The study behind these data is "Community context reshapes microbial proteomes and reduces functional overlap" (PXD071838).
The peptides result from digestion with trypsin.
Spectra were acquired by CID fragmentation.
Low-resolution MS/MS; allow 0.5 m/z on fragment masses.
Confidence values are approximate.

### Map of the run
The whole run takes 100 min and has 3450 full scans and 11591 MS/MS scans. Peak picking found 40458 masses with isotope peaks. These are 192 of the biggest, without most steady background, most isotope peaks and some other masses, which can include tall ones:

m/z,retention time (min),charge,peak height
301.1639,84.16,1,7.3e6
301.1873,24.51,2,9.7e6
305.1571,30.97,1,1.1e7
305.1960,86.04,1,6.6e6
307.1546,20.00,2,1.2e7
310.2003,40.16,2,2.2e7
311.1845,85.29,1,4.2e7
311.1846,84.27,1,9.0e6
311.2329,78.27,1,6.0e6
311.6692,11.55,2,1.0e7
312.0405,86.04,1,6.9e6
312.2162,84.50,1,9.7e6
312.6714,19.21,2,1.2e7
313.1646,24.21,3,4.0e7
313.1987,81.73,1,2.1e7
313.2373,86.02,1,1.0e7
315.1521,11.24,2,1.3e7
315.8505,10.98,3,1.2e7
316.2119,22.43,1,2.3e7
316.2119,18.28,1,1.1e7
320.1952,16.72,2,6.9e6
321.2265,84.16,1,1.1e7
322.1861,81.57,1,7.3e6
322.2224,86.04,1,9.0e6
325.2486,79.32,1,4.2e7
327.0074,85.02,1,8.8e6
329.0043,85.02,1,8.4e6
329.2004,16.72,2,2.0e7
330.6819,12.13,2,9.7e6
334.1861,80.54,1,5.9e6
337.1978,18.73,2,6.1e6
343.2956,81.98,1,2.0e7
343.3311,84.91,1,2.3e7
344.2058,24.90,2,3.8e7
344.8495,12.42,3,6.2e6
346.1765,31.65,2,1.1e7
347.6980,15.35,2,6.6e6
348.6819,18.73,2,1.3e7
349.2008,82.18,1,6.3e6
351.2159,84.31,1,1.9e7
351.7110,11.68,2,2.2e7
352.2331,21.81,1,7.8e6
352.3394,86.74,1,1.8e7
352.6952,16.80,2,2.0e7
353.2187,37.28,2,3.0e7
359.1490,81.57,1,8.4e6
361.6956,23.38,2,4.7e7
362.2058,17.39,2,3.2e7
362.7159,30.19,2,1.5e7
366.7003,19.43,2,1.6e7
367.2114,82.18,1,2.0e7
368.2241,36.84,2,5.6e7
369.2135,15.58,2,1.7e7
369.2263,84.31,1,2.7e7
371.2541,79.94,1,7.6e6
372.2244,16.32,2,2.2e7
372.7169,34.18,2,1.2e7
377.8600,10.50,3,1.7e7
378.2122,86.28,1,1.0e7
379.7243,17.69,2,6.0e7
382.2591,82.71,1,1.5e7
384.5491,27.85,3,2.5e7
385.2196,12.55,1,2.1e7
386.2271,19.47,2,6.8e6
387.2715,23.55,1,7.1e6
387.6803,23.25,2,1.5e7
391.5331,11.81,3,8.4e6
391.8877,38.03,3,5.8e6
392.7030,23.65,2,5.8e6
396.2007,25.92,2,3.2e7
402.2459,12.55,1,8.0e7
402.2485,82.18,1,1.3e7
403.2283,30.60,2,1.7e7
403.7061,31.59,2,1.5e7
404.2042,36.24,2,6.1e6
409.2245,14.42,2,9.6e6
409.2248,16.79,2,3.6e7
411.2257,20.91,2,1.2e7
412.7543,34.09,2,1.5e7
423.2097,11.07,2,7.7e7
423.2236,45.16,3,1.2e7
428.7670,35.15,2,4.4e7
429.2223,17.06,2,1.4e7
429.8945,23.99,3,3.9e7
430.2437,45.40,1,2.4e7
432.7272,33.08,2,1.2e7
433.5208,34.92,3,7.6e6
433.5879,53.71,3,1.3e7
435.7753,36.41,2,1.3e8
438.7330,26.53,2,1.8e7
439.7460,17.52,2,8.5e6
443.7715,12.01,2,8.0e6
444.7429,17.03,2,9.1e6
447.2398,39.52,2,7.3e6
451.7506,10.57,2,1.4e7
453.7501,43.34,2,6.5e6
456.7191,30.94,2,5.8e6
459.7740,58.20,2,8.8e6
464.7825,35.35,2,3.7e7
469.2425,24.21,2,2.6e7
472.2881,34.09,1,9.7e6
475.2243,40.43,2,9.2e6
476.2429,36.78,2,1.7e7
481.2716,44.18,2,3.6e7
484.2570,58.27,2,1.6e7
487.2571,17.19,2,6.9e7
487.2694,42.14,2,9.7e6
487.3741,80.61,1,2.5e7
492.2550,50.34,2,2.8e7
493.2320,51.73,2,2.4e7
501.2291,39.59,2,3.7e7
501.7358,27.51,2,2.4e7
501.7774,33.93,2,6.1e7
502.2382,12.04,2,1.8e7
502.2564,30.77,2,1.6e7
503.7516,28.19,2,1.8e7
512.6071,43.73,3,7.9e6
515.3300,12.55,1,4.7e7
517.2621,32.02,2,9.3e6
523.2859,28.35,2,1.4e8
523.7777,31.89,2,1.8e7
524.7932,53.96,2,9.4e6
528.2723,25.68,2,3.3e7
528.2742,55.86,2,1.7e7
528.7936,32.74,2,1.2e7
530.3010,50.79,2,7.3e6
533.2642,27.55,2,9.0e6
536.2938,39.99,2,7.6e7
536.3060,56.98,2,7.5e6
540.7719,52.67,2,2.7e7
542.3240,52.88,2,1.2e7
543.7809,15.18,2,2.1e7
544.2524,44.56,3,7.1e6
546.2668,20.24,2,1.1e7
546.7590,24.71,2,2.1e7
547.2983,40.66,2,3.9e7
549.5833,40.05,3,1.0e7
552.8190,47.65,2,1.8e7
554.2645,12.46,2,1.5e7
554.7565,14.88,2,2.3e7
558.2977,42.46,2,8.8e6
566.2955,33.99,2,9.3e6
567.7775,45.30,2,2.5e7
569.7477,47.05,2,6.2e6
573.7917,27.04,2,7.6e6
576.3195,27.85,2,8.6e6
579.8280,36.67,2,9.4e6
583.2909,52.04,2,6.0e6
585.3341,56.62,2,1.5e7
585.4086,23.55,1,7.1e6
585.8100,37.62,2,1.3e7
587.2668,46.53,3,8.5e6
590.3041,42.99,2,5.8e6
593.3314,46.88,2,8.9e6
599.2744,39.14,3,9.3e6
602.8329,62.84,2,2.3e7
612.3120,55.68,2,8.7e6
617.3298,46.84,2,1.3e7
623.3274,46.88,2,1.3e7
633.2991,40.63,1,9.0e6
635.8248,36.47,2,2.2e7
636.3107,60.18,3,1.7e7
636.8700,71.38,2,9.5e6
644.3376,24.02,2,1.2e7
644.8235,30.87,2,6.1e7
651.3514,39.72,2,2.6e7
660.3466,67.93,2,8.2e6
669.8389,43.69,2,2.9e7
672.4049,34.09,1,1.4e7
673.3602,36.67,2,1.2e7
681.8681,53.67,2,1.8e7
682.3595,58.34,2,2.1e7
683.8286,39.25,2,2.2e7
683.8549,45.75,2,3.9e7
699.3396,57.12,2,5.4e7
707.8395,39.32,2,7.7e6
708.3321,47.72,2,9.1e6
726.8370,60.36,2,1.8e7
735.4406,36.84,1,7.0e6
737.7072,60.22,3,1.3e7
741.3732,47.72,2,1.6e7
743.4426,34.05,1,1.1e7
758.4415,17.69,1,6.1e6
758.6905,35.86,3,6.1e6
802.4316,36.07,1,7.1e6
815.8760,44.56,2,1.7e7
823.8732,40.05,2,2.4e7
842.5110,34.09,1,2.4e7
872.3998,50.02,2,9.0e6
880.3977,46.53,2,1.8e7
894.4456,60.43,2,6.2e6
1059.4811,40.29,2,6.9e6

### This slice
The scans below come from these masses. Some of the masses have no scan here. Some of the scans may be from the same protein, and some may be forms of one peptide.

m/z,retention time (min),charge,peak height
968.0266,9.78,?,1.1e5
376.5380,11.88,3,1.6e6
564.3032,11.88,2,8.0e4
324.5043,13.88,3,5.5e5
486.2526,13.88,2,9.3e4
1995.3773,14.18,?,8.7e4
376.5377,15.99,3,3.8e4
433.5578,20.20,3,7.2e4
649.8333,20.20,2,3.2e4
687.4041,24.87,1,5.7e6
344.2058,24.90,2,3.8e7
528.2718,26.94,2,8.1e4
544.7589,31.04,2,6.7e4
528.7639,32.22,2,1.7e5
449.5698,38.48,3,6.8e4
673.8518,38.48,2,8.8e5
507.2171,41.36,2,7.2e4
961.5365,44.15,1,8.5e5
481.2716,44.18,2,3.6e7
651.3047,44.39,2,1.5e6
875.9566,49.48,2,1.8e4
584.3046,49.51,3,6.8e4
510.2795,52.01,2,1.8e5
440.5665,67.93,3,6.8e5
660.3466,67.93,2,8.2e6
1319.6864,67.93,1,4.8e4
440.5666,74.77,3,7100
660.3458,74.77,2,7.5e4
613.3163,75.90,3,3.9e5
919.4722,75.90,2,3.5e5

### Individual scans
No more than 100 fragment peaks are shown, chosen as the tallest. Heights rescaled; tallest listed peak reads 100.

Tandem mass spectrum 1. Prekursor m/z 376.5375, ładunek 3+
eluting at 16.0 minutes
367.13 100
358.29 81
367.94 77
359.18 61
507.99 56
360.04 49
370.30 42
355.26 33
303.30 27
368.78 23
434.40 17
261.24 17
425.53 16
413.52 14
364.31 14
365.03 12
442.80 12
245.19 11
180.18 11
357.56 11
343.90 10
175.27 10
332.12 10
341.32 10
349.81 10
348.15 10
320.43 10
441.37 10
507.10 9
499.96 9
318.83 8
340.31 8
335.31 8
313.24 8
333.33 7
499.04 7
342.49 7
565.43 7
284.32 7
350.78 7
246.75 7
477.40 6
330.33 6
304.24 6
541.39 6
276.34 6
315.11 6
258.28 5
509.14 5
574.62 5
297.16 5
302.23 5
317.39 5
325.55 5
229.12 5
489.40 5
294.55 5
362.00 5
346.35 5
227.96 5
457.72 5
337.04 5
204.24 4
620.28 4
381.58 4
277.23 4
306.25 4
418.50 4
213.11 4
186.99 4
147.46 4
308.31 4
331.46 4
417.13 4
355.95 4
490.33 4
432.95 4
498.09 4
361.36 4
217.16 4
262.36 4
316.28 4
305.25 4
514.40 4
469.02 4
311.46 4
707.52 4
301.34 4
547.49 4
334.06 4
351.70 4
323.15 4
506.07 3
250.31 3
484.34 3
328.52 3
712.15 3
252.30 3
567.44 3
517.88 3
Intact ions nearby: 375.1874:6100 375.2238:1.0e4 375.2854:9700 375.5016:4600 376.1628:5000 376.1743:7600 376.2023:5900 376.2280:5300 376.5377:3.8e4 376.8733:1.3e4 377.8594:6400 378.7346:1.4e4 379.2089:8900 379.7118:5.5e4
Candidate: IM(+15.99)QIHADKR
Confidence in the match: very high
Assigned peaks: {"y8^2+": 507.99, "y6^2+": 370.30, "y2": 303.30, "y7^2+": 434.40, "b2": 261.24, "b7^2+": 413.52, "y4^2+": 245.19, "y1": 175.27, "b5^2+": 320.43, "b8^3+": 318.83, "y4": 489.40}

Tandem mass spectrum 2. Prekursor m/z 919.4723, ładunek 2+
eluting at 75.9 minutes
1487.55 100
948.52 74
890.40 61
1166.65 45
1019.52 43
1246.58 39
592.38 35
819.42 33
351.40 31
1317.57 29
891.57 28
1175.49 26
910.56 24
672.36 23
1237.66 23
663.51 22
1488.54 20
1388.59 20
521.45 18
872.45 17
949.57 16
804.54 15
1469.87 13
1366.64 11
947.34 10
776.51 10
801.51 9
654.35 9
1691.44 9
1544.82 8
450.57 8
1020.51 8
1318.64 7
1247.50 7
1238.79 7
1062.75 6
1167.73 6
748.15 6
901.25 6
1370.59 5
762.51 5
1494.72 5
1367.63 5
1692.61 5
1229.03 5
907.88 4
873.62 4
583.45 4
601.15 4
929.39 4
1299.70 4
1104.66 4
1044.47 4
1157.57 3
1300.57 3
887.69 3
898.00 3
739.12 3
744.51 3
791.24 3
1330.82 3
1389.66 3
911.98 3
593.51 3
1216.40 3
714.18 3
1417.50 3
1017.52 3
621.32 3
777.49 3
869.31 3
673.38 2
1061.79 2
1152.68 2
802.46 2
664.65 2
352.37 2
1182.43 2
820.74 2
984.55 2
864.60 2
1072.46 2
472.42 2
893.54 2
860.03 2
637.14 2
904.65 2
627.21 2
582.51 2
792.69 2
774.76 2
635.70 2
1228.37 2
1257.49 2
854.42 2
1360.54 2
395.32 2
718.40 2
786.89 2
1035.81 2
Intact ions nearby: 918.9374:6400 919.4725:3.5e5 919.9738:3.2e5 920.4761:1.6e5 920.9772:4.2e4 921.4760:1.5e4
Candidate: TEIQEAFAGDIAAAVGFK
Confidence in the match: very high
Assigned peaks: {"b15": 1487.55, "y10": 948.52, "b8": 890.40, "y12": 1166.65, "y11": 1019.52, "b12": 1246.58, "y6": 592.38, "b7": 819.42, "y3": 351.40, "b13": 1317.57, "b11": 1175.49, "precursor-H2O^2+": 910.56, "b6": 672.36, "y13": 1237.66, "y7": 663.51, "b15 isotope": 1488.54, "b14": 1388.59, "y5": 521.45, "b8-H2O": 872.45, "y10 isotope": 949.57, "y16^2+": 804.54, "b15-H2O": 1469.87, "y14": 1366.64, "b9": 947.34, "y8": 776.51, "b7-H2O": 801.51, "b6-H2O": 654.35, "b16": 1544.82, "y4": 450.57, "y11 isotope": 1020.51, "b13 isotope": 1318.64, "b12 isotope": 1247.50, "y13 isotope": 1238.79, "y12 isotope": 1167.73, "b14-H2O": 1370.59, "y15": 1494.72, "y14 isotope": 1367.63, "b5-H2O": 583.45, "b5": 601.15, "b9-H2O": 929.39, "b13-H2O": 1299.70, "b10-H2O": 1044.47, "b11-H2O": 1157.57, "b14 isotope": 1389.66, "y6 isotope": 593.51, "y8 isotope": 777.49, "b6 isotope": 673.38, "y7 isotope": 664.65, "y3 isotope": 352.37}

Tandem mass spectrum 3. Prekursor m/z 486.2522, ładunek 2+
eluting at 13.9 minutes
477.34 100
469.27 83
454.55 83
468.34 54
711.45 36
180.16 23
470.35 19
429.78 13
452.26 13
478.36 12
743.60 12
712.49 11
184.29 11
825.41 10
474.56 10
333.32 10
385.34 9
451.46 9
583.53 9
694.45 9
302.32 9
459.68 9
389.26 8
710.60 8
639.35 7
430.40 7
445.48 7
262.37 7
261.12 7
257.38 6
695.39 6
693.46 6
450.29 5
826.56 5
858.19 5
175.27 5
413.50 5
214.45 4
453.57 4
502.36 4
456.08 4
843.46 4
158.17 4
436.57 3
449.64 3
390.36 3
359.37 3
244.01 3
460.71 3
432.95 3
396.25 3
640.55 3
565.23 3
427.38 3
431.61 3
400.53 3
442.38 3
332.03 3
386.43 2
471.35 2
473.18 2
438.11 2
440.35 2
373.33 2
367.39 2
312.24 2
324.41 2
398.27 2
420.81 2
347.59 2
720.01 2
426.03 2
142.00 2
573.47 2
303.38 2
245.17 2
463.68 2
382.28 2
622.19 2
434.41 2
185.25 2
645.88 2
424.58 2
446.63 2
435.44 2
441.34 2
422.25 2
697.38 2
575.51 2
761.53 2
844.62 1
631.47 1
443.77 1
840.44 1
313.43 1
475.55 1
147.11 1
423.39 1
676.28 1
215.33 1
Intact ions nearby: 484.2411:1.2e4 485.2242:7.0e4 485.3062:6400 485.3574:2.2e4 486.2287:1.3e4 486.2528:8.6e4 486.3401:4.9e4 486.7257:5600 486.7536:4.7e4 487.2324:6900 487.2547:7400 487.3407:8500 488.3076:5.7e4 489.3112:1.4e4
Compared with scan 1, the neutral mass is about 156.10 Da lighter. Recurring here: scan 1's b2. Moved by the same mass, divided by the ion's charge: that scan's y4 to 333.32 (y3 here), y8^2+ to 429.78 (y7^2+ here).
Candidate: IM(+15.99)QIHADK
Confidence in the match: very high
Assigned peaks: {"precursor-H2O^2+": 477.34, "y6": 711.45, "y7^2+": 429.78, "y4-H2O": 452.26, "y6 isotope": 712.49, "b7": 825.41, "y3": 333.32, "y5": 583.53, "y6-NH3": 694.45, "b3": 389.26, "b5": 639.35, "y2": 262.37, "b2": 261.12, "b7 isotope": 826.56, "b4": 502.36, "b5 isotope": 640.55}

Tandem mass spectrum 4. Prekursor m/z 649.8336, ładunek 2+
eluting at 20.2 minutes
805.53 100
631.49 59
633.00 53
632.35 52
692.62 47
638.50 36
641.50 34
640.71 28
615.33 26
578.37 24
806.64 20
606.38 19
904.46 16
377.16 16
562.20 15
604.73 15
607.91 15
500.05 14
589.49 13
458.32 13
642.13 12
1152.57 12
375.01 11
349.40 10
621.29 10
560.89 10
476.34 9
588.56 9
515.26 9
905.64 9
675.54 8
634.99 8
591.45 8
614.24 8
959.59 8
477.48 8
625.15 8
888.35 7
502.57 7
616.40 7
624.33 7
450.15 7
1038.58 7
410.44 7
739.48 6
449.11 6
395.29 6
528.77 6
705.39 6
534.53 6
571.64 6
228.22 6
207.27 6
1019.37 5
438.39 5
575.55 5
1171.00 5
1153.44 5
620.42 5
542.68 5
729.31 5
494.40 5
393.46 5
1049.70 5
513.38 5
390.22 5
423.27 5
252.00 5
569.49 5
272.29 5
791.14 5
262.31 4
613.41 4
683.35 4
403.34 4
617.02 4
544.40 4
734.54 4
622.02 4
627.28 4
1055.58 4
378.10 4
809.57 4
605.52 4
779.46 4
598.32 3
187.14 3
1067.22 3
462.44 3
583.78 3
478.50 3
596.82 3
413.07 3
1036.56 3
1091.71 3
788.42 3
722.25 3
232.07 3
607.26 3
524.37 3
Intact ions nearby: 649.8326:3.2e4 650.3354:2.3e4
Candidate: SGSYVLNSTKDK
Confidence in the match: very high
Assigned peaks: {"y7": 805.53, "y6": 692.62, "precursor-H2O^2+": 640.71, "y5": 578.37, "y7 isotope": 806.64, "y11^2+": 606.38, "y8": 904.46, "b4-H2O": 377.16, "b11": 1152.57, "b5-H2O": 476.34, "y8 isotope": 905.64, "b4": 395.29, "b11 isotope": 1153.44, "b5": 494.40, "y9-H2O": 1049.70, "y3": 390.22, "y2": 262.31, "b4-H2O isotope": 378.10, "y7-NH3": 788.42, "b3": 232.07}

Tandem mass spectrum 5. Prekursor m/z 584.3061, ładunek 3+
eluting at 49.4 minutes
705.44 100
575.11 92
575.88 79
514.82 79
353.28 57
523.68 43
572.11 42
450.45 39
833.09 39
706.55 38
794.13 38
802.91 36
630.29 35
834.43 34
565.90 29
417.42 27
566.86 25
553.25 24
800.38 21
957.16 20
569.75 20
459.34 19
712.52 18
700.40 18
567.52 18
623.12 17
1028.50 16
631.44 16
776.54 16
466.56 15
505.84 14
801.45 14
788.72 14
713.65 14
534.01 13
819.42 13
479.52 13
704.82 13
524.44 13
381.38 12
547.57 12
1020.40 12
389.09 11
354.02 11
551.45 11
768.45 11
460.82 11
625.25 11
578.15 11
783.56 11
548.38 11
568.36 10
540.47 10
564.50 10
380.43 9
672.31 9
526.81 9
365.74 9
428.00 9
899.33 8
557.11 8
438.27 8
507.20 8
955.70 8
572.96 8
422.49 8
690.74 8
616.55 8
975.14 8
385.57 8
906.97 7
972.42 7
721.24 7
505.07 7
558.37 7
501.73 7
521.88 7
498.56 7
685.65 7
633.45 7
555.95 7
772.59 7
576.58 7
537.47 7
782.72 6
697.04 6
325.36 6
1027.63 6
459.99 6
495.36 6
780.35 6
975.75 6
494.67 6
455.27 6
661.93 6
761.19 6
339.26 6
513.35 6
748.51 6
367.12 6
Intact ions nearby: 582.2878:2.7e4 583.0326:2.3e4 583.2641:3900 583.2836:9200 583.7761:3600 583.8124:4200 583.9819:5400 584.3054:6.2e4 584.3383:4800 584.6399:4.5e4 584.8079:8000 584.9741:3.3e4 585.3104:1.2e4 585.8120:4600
Candidate: EFKVEAN(+0.98)VGAPQVAYK
Confidence in the match: high
Assigned peaks: {"y6": 705.44, "b10-H2O^2+": 514.82, "b10^2+": 523.68, "b11^2+": 572.11, "y6 isotope": 706.55, "b15-H2O^2+": 794.13, "b15^2+": 802.91, "y8^2+": 417.42, "y7": 776.54, "b7": 819.42, "y3": 381.38, "b5": 633.45}

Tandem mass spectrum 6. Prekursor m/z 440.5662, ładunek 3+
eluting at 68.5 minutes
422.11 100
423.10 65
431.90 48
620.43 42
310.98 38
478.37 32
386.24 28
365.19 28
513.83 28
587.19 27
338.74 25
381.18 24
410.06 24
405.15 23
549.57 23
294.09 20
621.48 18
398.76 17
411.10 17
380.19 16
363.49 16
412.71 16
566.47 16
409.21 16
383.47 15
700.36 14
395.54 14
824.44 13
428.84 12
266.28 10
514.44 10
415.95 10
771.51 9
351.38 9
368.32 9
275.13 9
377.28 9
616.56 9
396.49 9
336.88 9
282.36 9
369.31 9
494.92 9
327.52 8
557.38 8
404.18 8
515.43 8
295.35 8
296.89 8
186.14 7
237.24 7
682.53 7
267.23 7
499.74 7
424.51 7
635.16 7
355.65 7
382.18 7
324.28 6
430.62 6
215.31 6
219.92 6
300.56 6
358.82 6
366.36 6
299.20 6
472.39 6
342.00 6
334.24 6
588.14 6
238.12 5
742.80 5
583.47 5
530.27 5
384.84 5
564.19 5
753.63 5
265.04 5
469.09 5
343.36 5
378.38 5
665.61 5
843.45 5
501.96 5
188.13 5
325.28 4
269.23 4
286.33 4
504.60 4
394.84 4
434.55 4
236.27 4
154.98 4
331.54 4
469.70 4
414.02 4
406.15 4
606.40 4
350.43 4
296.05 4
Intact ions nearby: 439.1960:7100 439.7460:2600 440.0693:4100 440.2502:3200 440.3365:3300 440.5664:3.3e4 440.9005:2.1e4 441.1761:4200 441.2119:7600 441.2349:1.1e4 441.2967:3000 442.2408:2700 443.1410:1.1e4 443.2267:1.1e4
Candidate: STEDGPLAALAFK
Confidence in the match: very high
Assigned peaks: {"b9^2+": 422.11, "y6": 620.43, "y6^2+": 310.98, "y4 or b10^2+": 478.37, "b8^2+": 386.24, "y3": 365.19, "b11^2+": 513.83, "b6": 587.19, "y2 or b6^2+": 294.09, "y6 isotope": 621.48, "y11^2+": 566.47, "b7": 700.36, "y8^2+": 415.95, "b8": 771.51, "y3 isotope": 366.36, "b6 isotope": 588.14}

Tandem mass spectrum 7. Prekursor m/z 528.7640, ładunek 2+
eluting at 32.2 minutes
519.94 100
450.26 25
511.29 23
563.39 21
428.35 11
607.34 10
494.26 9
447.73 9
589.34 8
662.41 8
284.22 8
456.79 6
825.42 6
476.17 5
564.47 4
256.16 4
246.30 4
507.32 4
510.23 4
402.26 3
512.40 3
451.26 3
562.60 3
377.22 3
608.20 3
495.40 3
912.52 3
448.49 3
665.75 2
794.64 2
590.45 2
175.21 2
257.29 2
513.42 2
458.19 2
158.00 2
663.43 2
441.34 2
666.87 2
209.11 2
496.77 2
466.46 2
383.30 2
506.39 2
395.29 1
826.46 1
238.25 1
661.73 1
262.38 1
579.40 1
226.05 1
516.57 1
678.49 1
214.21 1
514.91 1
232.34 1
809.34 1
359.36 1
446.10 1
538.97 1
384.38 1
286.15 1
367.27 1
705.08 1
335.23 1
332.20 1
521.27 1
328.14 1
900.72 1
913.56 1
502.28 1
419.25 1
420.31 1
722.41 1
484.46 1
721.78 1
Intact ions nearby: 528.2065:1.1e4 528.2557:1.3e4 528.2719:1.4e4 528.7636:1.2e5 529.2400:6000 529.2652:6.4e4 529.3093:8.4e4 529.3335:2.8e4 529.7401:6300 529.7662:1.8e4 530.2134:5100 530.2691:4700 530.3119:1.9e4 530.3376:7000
Relative to scan 4, this peptide measures about 242.14 Da lighter. Shared peaks include scan 4's b5. Moved by the same mass: that scan's y6 to 450.26 (y4 here), y7 to 563.39 (y5 here), y8 to 662.41 (y6 here).
Candidate: SGSYVLN(+0.98)STK
Confidence in the match: very high
Assigned peaks: {"precursor-H2O^2+": 519.94, "y4": 450.26, "y5": 563.39, "b6": 607.34, "b5": 494.26, "y8-H2O^2+": 447.73, "b6-H2O": 589.34, "y6": 662.41, "y8^2+": 456.79, "y7": 825.42, "b5-H2O": 476.17, "y5 isotope": 564.47, "y4 isotope": 451.26, "b4-H2O": 377.22, "b6 isotope": 608.20, "b5 isotope": 495.40, "y8": 912.52, "b6-H2O isotope": 590.45, "y6 isotope": 663.43, "y7 isotope": 826.46, "y8 isotope": 913.56}

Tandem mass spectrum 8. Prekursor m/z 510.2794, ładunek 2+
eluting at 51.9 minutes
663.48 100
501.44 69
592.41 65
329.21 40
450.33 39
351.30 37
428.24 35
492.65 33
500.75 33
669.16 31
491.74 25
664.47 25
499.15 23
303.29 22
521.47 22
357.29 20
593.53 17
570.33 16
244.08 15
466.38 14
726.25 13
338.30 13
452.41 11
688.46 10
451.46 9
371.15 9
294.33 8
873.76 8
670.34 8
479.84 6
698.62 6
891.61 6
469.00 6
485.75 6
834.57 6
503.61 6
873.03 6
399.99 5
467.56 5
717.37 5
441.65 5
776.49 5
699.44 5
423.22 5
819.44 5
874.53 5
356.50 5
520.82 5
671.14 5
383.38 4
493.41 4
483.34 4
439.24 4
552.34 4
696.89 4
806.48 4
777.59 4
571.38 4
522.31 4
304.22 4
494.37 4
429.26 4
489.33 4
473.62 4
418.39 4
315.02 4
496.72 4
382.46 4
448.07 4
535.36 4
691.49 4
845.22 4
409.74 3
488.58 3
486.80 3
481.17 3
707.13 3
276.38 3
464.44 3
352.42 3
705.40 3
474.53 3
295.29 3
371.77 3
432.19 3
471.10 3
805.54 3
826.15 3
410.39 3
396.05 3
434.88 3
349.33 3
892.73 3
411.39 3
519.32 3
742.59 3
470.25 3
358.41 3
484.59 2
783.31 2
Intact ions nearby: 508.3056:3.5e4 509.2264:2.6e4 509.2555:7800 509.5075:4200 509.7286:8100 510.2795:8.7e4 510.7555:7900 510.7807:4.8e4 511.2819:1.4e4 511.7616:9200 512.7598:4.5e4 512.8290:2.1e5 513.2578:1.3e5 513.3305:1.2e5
Relative to scan 2, this peptide measures about 818.39 Da lighter. The peaks in common include scan 2's y3, y4, y5, y6, y7 and y8. Shifted by that mass: scan 2's b11 to 357.29 (b4 here), b12 to 428.24 (b5 here), b13 to 499.15 (b6 here), b14 to 570.33 (b7 here), b15 to 669.16 (b8 here).
Candidate: AGDIAAAVGFK
Confidence in the match: very high
Assigned peaks: {"y7": 663.48, "precursor-H2O^2+": 501.44, "y6": 592.41, "a4": 329.21, "y4": 450.33, "y3": 351.30, "b5": 428.24, "b8": 669.16, "y7 isotope": 664.47, "b6": 499.15, "y5": 521.47, "b4": 357.29, "y6 isotope": 593.53, "b7": 570.33, "b3": 244.08, "b9": 726.25, "y4 isotope": 451.46, "y2": 294.33, "b8 isotope": 670.34, "y9": 891.61, "y8": 776.49, "b7-H2O": 552.34, "b7 isotope": 571.38, "y5 isotope": 522.31, "b5 isotope": 429.26, "y3 isotope": 352.42, "y9 isotope": 892.73, "b4 isotope": 358.41}

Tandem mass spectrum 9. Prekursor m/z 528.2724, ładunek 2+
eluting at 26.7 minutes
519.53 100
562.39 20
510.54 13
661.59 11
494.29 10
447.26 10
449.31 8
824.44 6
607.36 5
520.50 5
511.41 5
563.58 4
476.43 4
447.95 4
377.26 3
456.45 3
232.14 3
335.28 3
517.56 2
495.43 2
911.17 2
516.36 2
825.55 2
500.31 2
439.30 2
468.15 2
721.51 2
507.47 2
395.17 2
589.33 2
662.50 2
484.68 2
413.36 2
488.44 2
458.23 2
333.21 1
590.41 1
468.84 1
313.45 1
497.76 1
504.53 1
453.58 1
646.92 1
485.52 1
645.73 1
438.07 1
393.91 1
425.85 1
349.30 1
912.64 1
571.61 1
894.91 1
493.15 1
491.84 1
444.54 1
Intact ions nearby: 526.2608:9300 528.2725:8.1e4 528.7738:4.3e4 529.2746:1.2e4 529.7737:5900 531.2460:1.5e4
Against scan 7, the neutral mass is about 0.98 Da lighter. The peaks in common include scan 7's b5, b6 and y8^2+.
Candidate: SGSYVLNSTK
Confidence in the match: very high
Assigned peaks: {"precursor-H2O^2+": 519.53, "y5": 562.39, "y6": 661.59, "b5": 494.29, "y8-H2O^2+": 447.26, "y4": 449.31, "y7": 824.44, "b6": 607.36, "y5 isotope": 563.58, "b4-H2O": 377.26, "y8^2+": 456.45, "b3": 232.14, "y3": 335.28, "b5 isotope": 495.43, "y7 isotope": 825.55, "y6 isotope": 662.50}

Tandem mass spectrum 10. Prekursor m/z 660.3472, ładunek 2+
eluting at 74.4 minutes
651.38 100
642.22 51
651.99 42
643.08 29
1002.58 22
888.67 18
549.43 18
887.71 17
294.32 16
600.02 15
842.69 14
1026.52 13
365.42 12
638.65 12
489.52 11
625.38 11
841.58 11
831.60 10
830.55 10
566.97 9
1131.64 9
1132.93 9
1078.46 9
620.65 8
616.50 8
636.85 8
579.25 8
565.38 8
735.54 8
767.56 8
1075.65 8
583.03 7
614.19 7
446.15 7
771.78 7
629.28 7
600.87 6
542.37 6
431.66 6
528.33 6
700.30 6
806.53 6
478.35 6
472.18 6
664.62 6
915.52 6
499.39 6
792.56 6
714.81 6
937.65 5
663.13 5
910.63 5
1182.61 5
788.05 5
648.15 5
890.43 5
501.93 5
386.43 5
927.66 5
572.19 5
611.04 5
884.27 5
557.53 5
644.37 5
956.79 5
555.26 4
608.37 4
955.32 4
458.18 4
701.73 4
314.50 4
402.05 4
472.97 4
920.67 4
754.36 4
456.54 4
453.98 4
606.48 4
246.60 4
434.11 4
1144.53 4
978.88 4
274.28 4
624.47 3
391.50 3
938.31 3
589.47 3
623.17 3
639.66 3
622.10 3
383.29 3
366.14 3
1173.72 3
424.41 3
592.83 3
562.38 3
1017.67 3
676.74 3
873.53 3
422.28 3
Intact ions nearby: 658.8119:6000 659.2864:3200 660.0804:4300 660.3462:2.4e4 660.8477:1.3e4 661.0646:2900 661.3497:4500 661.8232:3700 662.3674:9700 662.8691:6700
Same neutral mass as scan 6, at another charge, but 6 min later. Shared peaks include scan 6's b7, y3 and y6.
Candidate: STEDGPLAALAFK
Confidence in the match: very high
Assigned peaks: {"precursor-H2O^2+": 651.38, "y10": 1002.58, "y5": 549.43, "y9": 887.71, "y2": 294.32, "b9": 842.69, "b11": 1026.52, "y3": 365.42, "y8": 830.55, "y11": 1131.64, "y6": 620.65, "b7": 700.30, "y4": 478.35, "b5-H2O": 472.18, "b10-H2O": 937.65, "b12": 1173.72}

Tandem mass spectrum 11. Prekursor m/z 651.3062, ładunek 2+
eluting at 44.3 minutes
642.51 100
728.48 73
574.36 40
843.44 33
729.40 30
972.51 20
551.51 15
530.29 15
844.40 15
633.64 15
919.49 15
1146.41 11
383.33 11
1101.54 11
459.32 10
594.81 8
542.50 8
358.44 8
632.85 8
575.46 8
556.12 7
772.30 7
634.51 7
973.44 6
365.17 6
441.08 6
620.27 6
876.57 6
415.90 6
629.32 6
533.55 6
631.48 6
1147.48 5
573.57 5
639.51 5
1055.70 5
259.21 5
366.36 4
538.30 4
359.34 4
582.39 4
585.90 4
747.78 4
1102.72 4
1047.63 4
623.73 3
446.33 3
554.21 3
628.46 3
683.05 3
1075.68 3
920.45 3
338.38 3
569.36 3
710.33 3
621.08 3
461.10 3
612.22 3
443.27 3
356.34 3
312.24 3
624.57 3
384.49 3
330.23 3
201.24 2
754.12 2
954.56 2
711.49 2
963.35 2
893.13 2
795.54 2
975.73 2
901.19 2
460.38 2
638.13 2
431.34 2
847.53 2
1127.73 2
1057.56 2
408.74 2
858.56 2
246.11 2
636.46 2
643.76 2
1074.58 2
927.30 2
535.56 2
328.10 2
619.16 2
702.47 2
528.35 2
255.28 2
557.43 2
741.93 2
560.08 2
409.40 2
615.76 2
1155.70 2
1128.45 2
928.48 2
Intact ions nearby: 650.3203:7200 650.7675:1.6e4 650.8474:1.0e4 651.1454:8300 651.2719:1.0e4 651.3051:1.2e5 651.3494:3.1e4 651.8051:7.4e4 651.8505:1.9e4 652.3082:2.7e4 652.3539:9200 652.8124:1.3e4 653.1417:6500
Candidate: LSEEDPTFQVH
Confidence in the match: very high
Assigned peaks: {"precursor-H2O^2+": 642.51, "y6": 728.48, "b5": 574.36, "y7": 843.44, "y6 isotope": 729.40, "y8": 972.51, "y9^2+": 551.51, "y4": 530.29, "y7 isotope": 844.40, "b8": 919.49, "y3": 383.33, "y9": 1101.54, "b4": 459.32, "y10^2+": 594.81, "y9-H2O^2+": 542.50, "b5 isotope": 575.46, "b7": 772.30, "y8 isotope": 973.44, "y5": 631.48, "y9 isotope": 1102.72, "b9": 1047.63, "b8 isotope": 920.45, "b3-H2O": 312.24, "y3 isotope": 384.49, "b3": 330.23, "b2": 201.24, "y8-H2O": 954.56, "b4 isotope": 460.38, "a4": 431.34}

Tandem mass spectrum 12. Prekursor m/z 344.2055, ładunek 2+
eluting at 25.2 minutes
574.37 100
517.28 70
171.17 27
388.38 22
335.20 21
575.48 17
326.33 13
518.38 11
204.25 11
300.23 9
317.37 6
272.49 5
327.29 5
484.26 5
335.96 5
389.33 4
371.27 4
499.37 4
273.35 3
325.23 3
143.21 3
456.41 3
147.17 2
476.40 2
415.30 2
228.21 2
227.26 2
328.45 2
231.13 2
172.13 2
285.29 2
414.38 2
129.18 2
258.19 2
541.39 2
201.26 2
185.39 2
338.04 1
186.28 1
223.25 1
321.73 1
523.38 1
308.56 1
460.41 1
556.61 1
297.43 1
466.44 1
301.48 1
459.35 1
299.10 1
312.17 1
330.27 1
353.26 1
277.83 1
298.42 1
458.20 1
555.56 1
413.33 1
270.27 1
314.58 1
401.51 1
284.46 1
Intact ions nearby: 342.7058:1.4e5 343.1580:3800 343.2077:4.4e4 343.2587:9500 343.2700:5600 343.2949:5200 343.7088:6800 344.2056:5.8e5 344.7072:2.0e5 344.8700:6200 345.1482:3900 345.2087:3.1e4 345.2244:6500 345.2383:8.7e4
Candidate: LGEALGK
Confidence in the match: high
Assigned peaks: {"y6": 574.37, "y5": 517.28, "b2": 171.17, "y4": 388.38, "precursor-H2O^2+": 335.20, "y6 isotope": 575.48, "y5 isotope": 518.38, "y2": 204.25, "b3": 300.23, "y3": 317.37, "b5": 484.26, "y4 isotope": 389.33, "y5-H2O": 499.37, "a2": 143.21, "a5": 456.41, "y1": 147.17}

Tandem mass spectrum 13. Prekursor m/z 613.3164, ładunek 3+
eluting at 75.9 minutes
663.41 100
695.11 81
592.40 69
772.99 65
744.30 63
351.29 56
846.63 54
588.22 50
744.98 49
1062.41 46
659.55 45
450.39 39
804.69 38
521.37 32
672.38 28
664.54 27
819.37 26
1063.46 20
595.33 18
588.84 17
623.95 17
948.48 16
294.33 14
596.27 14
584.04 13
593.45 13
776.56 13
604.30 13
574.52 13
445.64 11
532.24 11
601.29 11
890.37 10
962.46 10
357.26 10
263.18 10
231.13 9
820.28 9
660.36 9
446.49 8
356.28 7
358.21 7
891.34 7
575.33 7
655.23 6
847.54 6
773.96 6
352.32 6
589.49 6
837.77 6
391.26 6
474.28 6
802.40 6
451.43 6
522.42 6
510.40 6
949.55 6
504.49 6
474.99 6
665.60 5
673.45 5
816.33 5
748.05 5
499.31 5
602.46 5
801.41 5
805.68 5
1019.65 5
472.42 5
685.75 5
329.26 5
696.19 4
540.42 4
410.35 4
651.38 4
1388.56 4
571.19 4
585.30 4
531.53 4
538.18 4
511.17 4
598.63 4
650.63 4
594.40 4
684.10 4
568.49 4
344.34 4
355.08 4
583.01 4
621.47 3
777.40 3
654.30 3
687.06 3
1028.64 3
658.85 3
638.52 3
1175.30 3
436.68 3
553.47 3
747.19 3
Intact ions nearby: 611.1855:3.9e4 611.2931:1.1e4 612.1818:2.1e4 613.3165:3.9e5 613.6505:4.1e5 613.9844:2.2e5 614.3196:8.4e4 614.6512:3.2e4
The same neutral mass as scan 2, in a different charge state and at about the same time. Shared peaks include that scan's y4, y5, y6, y7, y8, y10, y11 and y16^2+.
Candidate: TEIQEAFAGDIAAAVGFK
Confidence in the match: very high
Assigned peaks: {"y7": 663.41, "b14^2+": 695.11, "y6": 592.40, "b16^2+": 772.99, "b15^2+": 744.30, "y3": 351.29, "b17^2+": 846.63, "b11^2+": 588.22, "b10": 1062.41, "b13^2+": 659.55, "y4": 450.39, "y16^2+": 804.69, "y5": 521.37, "b6": 672.38, "y7 isotope": 664.54, "b7": 819.37, "b10 isotope": 1063.46, "b12^2+": 623.95, "y10": 948.48, "y2": 294.33, "y12^2+": 584.04, "y6 isotope": 593.45, "y8": 776.56, "b10^2+": 532.24, "b5": 601.29, "b8": 890.37, "b2": 231.13, "b7 isotope": 820.28, "b8 isotope": 891.34, "y3 isotope": 352.32, "b7-NH3": 802.40, "y4 isotope": 451.43, "y5 isotope": 522.42, "y11^2+": 510.40, "y10 isotope": 949.55, "y10^2+": 474.99, "b6 isotope": 673.45, "y15^2+": 748.05, "b5 isotope": 602.46, "b7-H2O": 801.41, "y11": 1019.65, "b4": 472.42, "y14^2+": 684.10, "b3": 344.34, "y8 isotope": 777.40}

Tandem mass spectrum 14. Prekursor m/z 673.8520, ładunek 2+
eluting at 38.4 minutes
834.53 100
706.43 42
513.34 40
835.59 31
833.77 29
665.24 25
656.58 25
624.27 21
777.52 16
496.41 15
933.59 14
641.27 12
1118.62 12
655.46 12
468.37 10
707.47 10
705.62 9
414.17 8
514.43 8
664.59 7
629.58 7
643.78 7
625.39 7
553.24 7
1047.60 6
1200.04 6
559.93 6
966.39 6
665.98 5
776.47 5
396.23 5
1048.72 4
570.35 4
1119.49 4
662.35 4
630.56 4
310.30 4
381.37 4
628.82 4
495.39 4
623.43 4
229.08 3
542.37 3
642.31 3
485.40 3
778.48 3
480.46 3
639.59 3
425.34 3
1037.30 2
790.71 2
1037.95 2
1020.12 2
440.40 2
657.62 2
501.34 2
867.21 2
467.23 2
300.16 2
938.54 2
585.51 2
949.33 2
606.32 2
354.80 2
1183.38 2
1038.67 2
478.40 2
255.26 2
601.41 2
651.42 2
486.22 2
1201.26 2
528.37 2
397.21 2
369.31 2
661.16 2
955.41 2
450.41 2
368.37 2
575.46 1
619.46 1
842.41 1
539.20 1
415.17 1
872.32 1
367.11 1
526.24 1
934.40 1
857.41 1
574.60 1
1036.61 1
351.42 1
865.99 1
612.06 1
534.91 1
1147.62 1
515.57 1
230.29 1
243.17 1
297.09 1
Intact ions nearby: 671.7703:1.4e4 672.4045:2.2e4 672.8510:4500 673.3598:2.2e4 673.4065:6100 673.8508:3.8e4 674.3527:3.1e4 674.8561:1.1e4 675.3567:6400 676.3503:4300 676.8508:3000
Candidate: VEANVGAPQ(+0.98)VAYK
Confidence in the match: high
Assigned peaks: {"y8": 834.53, "y6": 706.43, "b5": 513.34, "y8 isotope": 835.59, "precursor-H2O^2+": 665.24, "b7-NH3 or y12^2+": 624.27, "y7": 777.52, "b5-NH3": 496.41, "y9": 933.59, "b7": 641.27, "y11": 1118.62, "y6 isotope": 707.47, "b4": 414.17, "b5 isotope": 514.43, "b6-NH3": 553.24, "y10": 1047.60, "y11^2+": 559.93, "b10": 966.39, "b4-H2O": 396.23, "y10 isotope": 1048.72, "b6": 570.35, "y11 isotope": 1119.49, "y2": 310.30, "y3": 381.37, "b5-H2O": 495.39, "b7-H2O": 623.43, "b2": 229.08, "a6": 542.37, "b7 isotope": 642.31, "a5": 485.40, "y7 isotope": 778.48, "y4": 480.46, "b3": 300.16, "a10": 938.54, "b4 isotope": 415.17, "y9 isotope": 934.40}

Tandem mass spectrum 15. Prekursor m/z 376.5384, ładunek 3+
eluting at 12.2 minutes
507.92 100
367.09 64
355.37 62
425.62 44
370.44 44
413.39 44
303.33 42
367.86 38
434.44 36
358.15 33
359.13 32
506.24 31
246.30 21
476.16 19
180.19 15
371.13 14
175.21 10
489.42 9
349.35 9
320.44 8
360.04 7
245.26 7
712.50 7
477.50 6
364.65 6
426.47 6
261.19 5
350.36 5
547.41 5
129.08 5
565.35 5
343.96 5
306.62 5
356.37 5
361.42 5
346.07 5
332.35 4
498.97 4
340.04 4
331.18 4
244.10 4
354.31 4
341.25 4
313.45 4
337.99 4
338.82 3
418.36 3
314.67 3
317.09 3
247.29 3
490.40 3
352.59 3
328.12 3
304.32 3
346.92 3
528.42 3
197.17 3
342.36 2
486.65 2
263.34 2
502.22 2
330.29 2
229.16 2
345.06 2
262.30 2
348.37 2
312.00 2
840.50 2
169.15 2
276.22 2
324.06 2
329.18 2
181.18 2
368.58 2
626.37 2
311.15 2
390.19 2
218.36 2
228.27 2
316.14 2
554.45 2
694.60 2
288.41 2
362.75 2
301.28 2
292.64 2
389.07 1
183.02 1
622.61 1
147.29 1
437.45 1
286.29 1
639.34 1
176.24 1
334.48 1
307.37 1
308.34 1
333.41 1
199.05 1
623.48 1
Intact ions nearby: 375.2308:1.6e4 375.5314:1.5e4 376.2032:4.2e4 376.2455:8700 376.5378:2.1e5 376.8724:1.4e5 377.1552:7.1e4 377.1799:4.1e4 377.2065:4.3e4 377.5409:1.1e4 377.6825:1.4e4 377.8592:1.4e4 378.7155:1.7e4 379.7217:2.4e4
Same precursor as scan 1, but 4 min earlier. The peaks in common include scan 1's b7^2+, y1, y2, y4, y4^2+, y6^2+, y7^2+ and y8^2+.
Candidate: IM(+15.99)QIHADKR
Confidence in the match: very high
Assigned peaks: {"y8^2+": 507.92, "y6^2+": 370.44, "b7^2+": 413.39, "y2": 303.33, "y7^2+": 434.44, "y1": 175.21, "y4": 489.42, "y4^2+": 245.26, "b2": 261.19, "y3": 418.36, "y4 isotope": 490.40, "b4": 502.22}

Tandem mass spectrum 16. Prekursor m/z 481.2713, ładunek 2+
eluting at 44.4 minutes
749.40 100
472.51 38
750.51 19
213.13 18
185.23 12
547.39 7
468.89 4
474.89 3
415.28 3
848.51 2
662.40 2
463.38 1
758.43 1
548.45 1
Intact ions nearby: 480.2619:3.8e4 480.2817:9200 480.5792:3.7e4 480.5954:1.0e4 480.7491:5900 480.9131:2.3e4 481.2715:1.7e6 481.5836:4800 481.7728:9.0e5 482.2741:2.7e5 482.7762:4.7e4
Candidate: IVSDPFVGK
Confidence in the match: very high
Assigned peaks: {"y7": 749.40, "precursor-H2O^2+": 472.51, "y7 isotope": 750.51, "b2": 213.13, "a2": 185.23, "y5": 547.39, "b4": 415.28, "y8": 848.51, "y6": 662.40, "b7": 758.43, "y5 isotope": 548.45}

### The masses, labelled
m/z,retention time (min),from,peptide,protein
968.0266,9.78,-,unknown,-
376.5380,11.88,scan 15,IM(+15.99)QIHADKR,fusA
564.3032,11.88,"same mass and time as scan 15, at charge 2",IM(+15.99)QIHADKR,fusA
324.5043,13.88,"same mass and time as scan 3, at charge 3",IM(+15.99)QIHADK,fusA
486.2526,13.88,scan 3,IM(+15.99)QIHADK,fusA
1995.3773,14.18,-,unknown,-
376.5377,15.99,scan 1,IM(+15.99)QIHADKR,fusA
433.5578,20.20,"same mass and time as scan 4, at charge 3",SGSYVLNSTKDK,fusA
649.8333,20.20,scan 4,SGSYVLNSTKDK,fusA
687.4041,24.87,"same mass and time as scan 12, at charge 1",LGEALGK,fusA
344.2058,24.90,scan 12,LGEALGK,fusA
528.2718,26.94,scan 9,SGSYVLNSTK,fusA
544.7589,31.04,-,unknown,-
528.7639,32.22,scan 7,SGSYVLN(+0.98)STK,fusA
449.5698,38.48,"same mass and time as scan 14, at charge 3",VEANVGAPQ(+0.98)VAYK,fusA
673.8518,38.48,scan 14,VEANVGAPQ(+0.98)VAYK,fusA
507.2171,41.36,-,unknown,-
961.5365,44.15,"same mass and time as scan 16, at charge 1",IVSDPFVGK,fusA
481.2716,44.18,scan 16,IVSDPFVGK,fusA
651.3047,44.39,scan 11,LSEEDPTFQVH,fusA
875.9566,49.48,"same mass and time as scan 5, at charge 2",EFKVEAN(+0.98)VGAPQVAYK,fusA
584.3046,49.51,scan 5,EFKVEAN(+0.98)VGAPQVAYK,fusA
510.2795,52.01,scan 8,AGDIAAAVGFK,fusA
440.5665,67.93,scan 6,STEDGPLAALAFK,fusA
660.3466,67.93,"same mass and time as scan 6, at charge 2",STEDGPLAALAFK,fusA
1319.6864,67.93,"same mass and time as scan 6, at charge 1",STEDGPLAALAFK,fusA
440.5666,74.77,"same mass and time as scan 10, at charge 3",STEDGPLAALAFK,fusA
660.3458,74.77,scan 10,STEDGPLAALAFK,fusA
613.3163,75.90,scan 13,TEIQEAFAGDIAAAVGFK,fusA
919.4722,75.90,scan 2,TEIQEAFAGDIAAAVGFK,fusA

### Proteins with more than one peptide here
- Scans 1, 2, 3, 4, 5, 6, 7, 8, 9, 10, 11, 12, 13, 14, 15 and 16: 12 peptides of Elongation factor G (fusA, A0A1M5ZRX4, Butyrivibrio fibrisolvens). These scans cover residues 314-335, 348-359, 366-392, 434-451 and 479-494 of its 706 residues.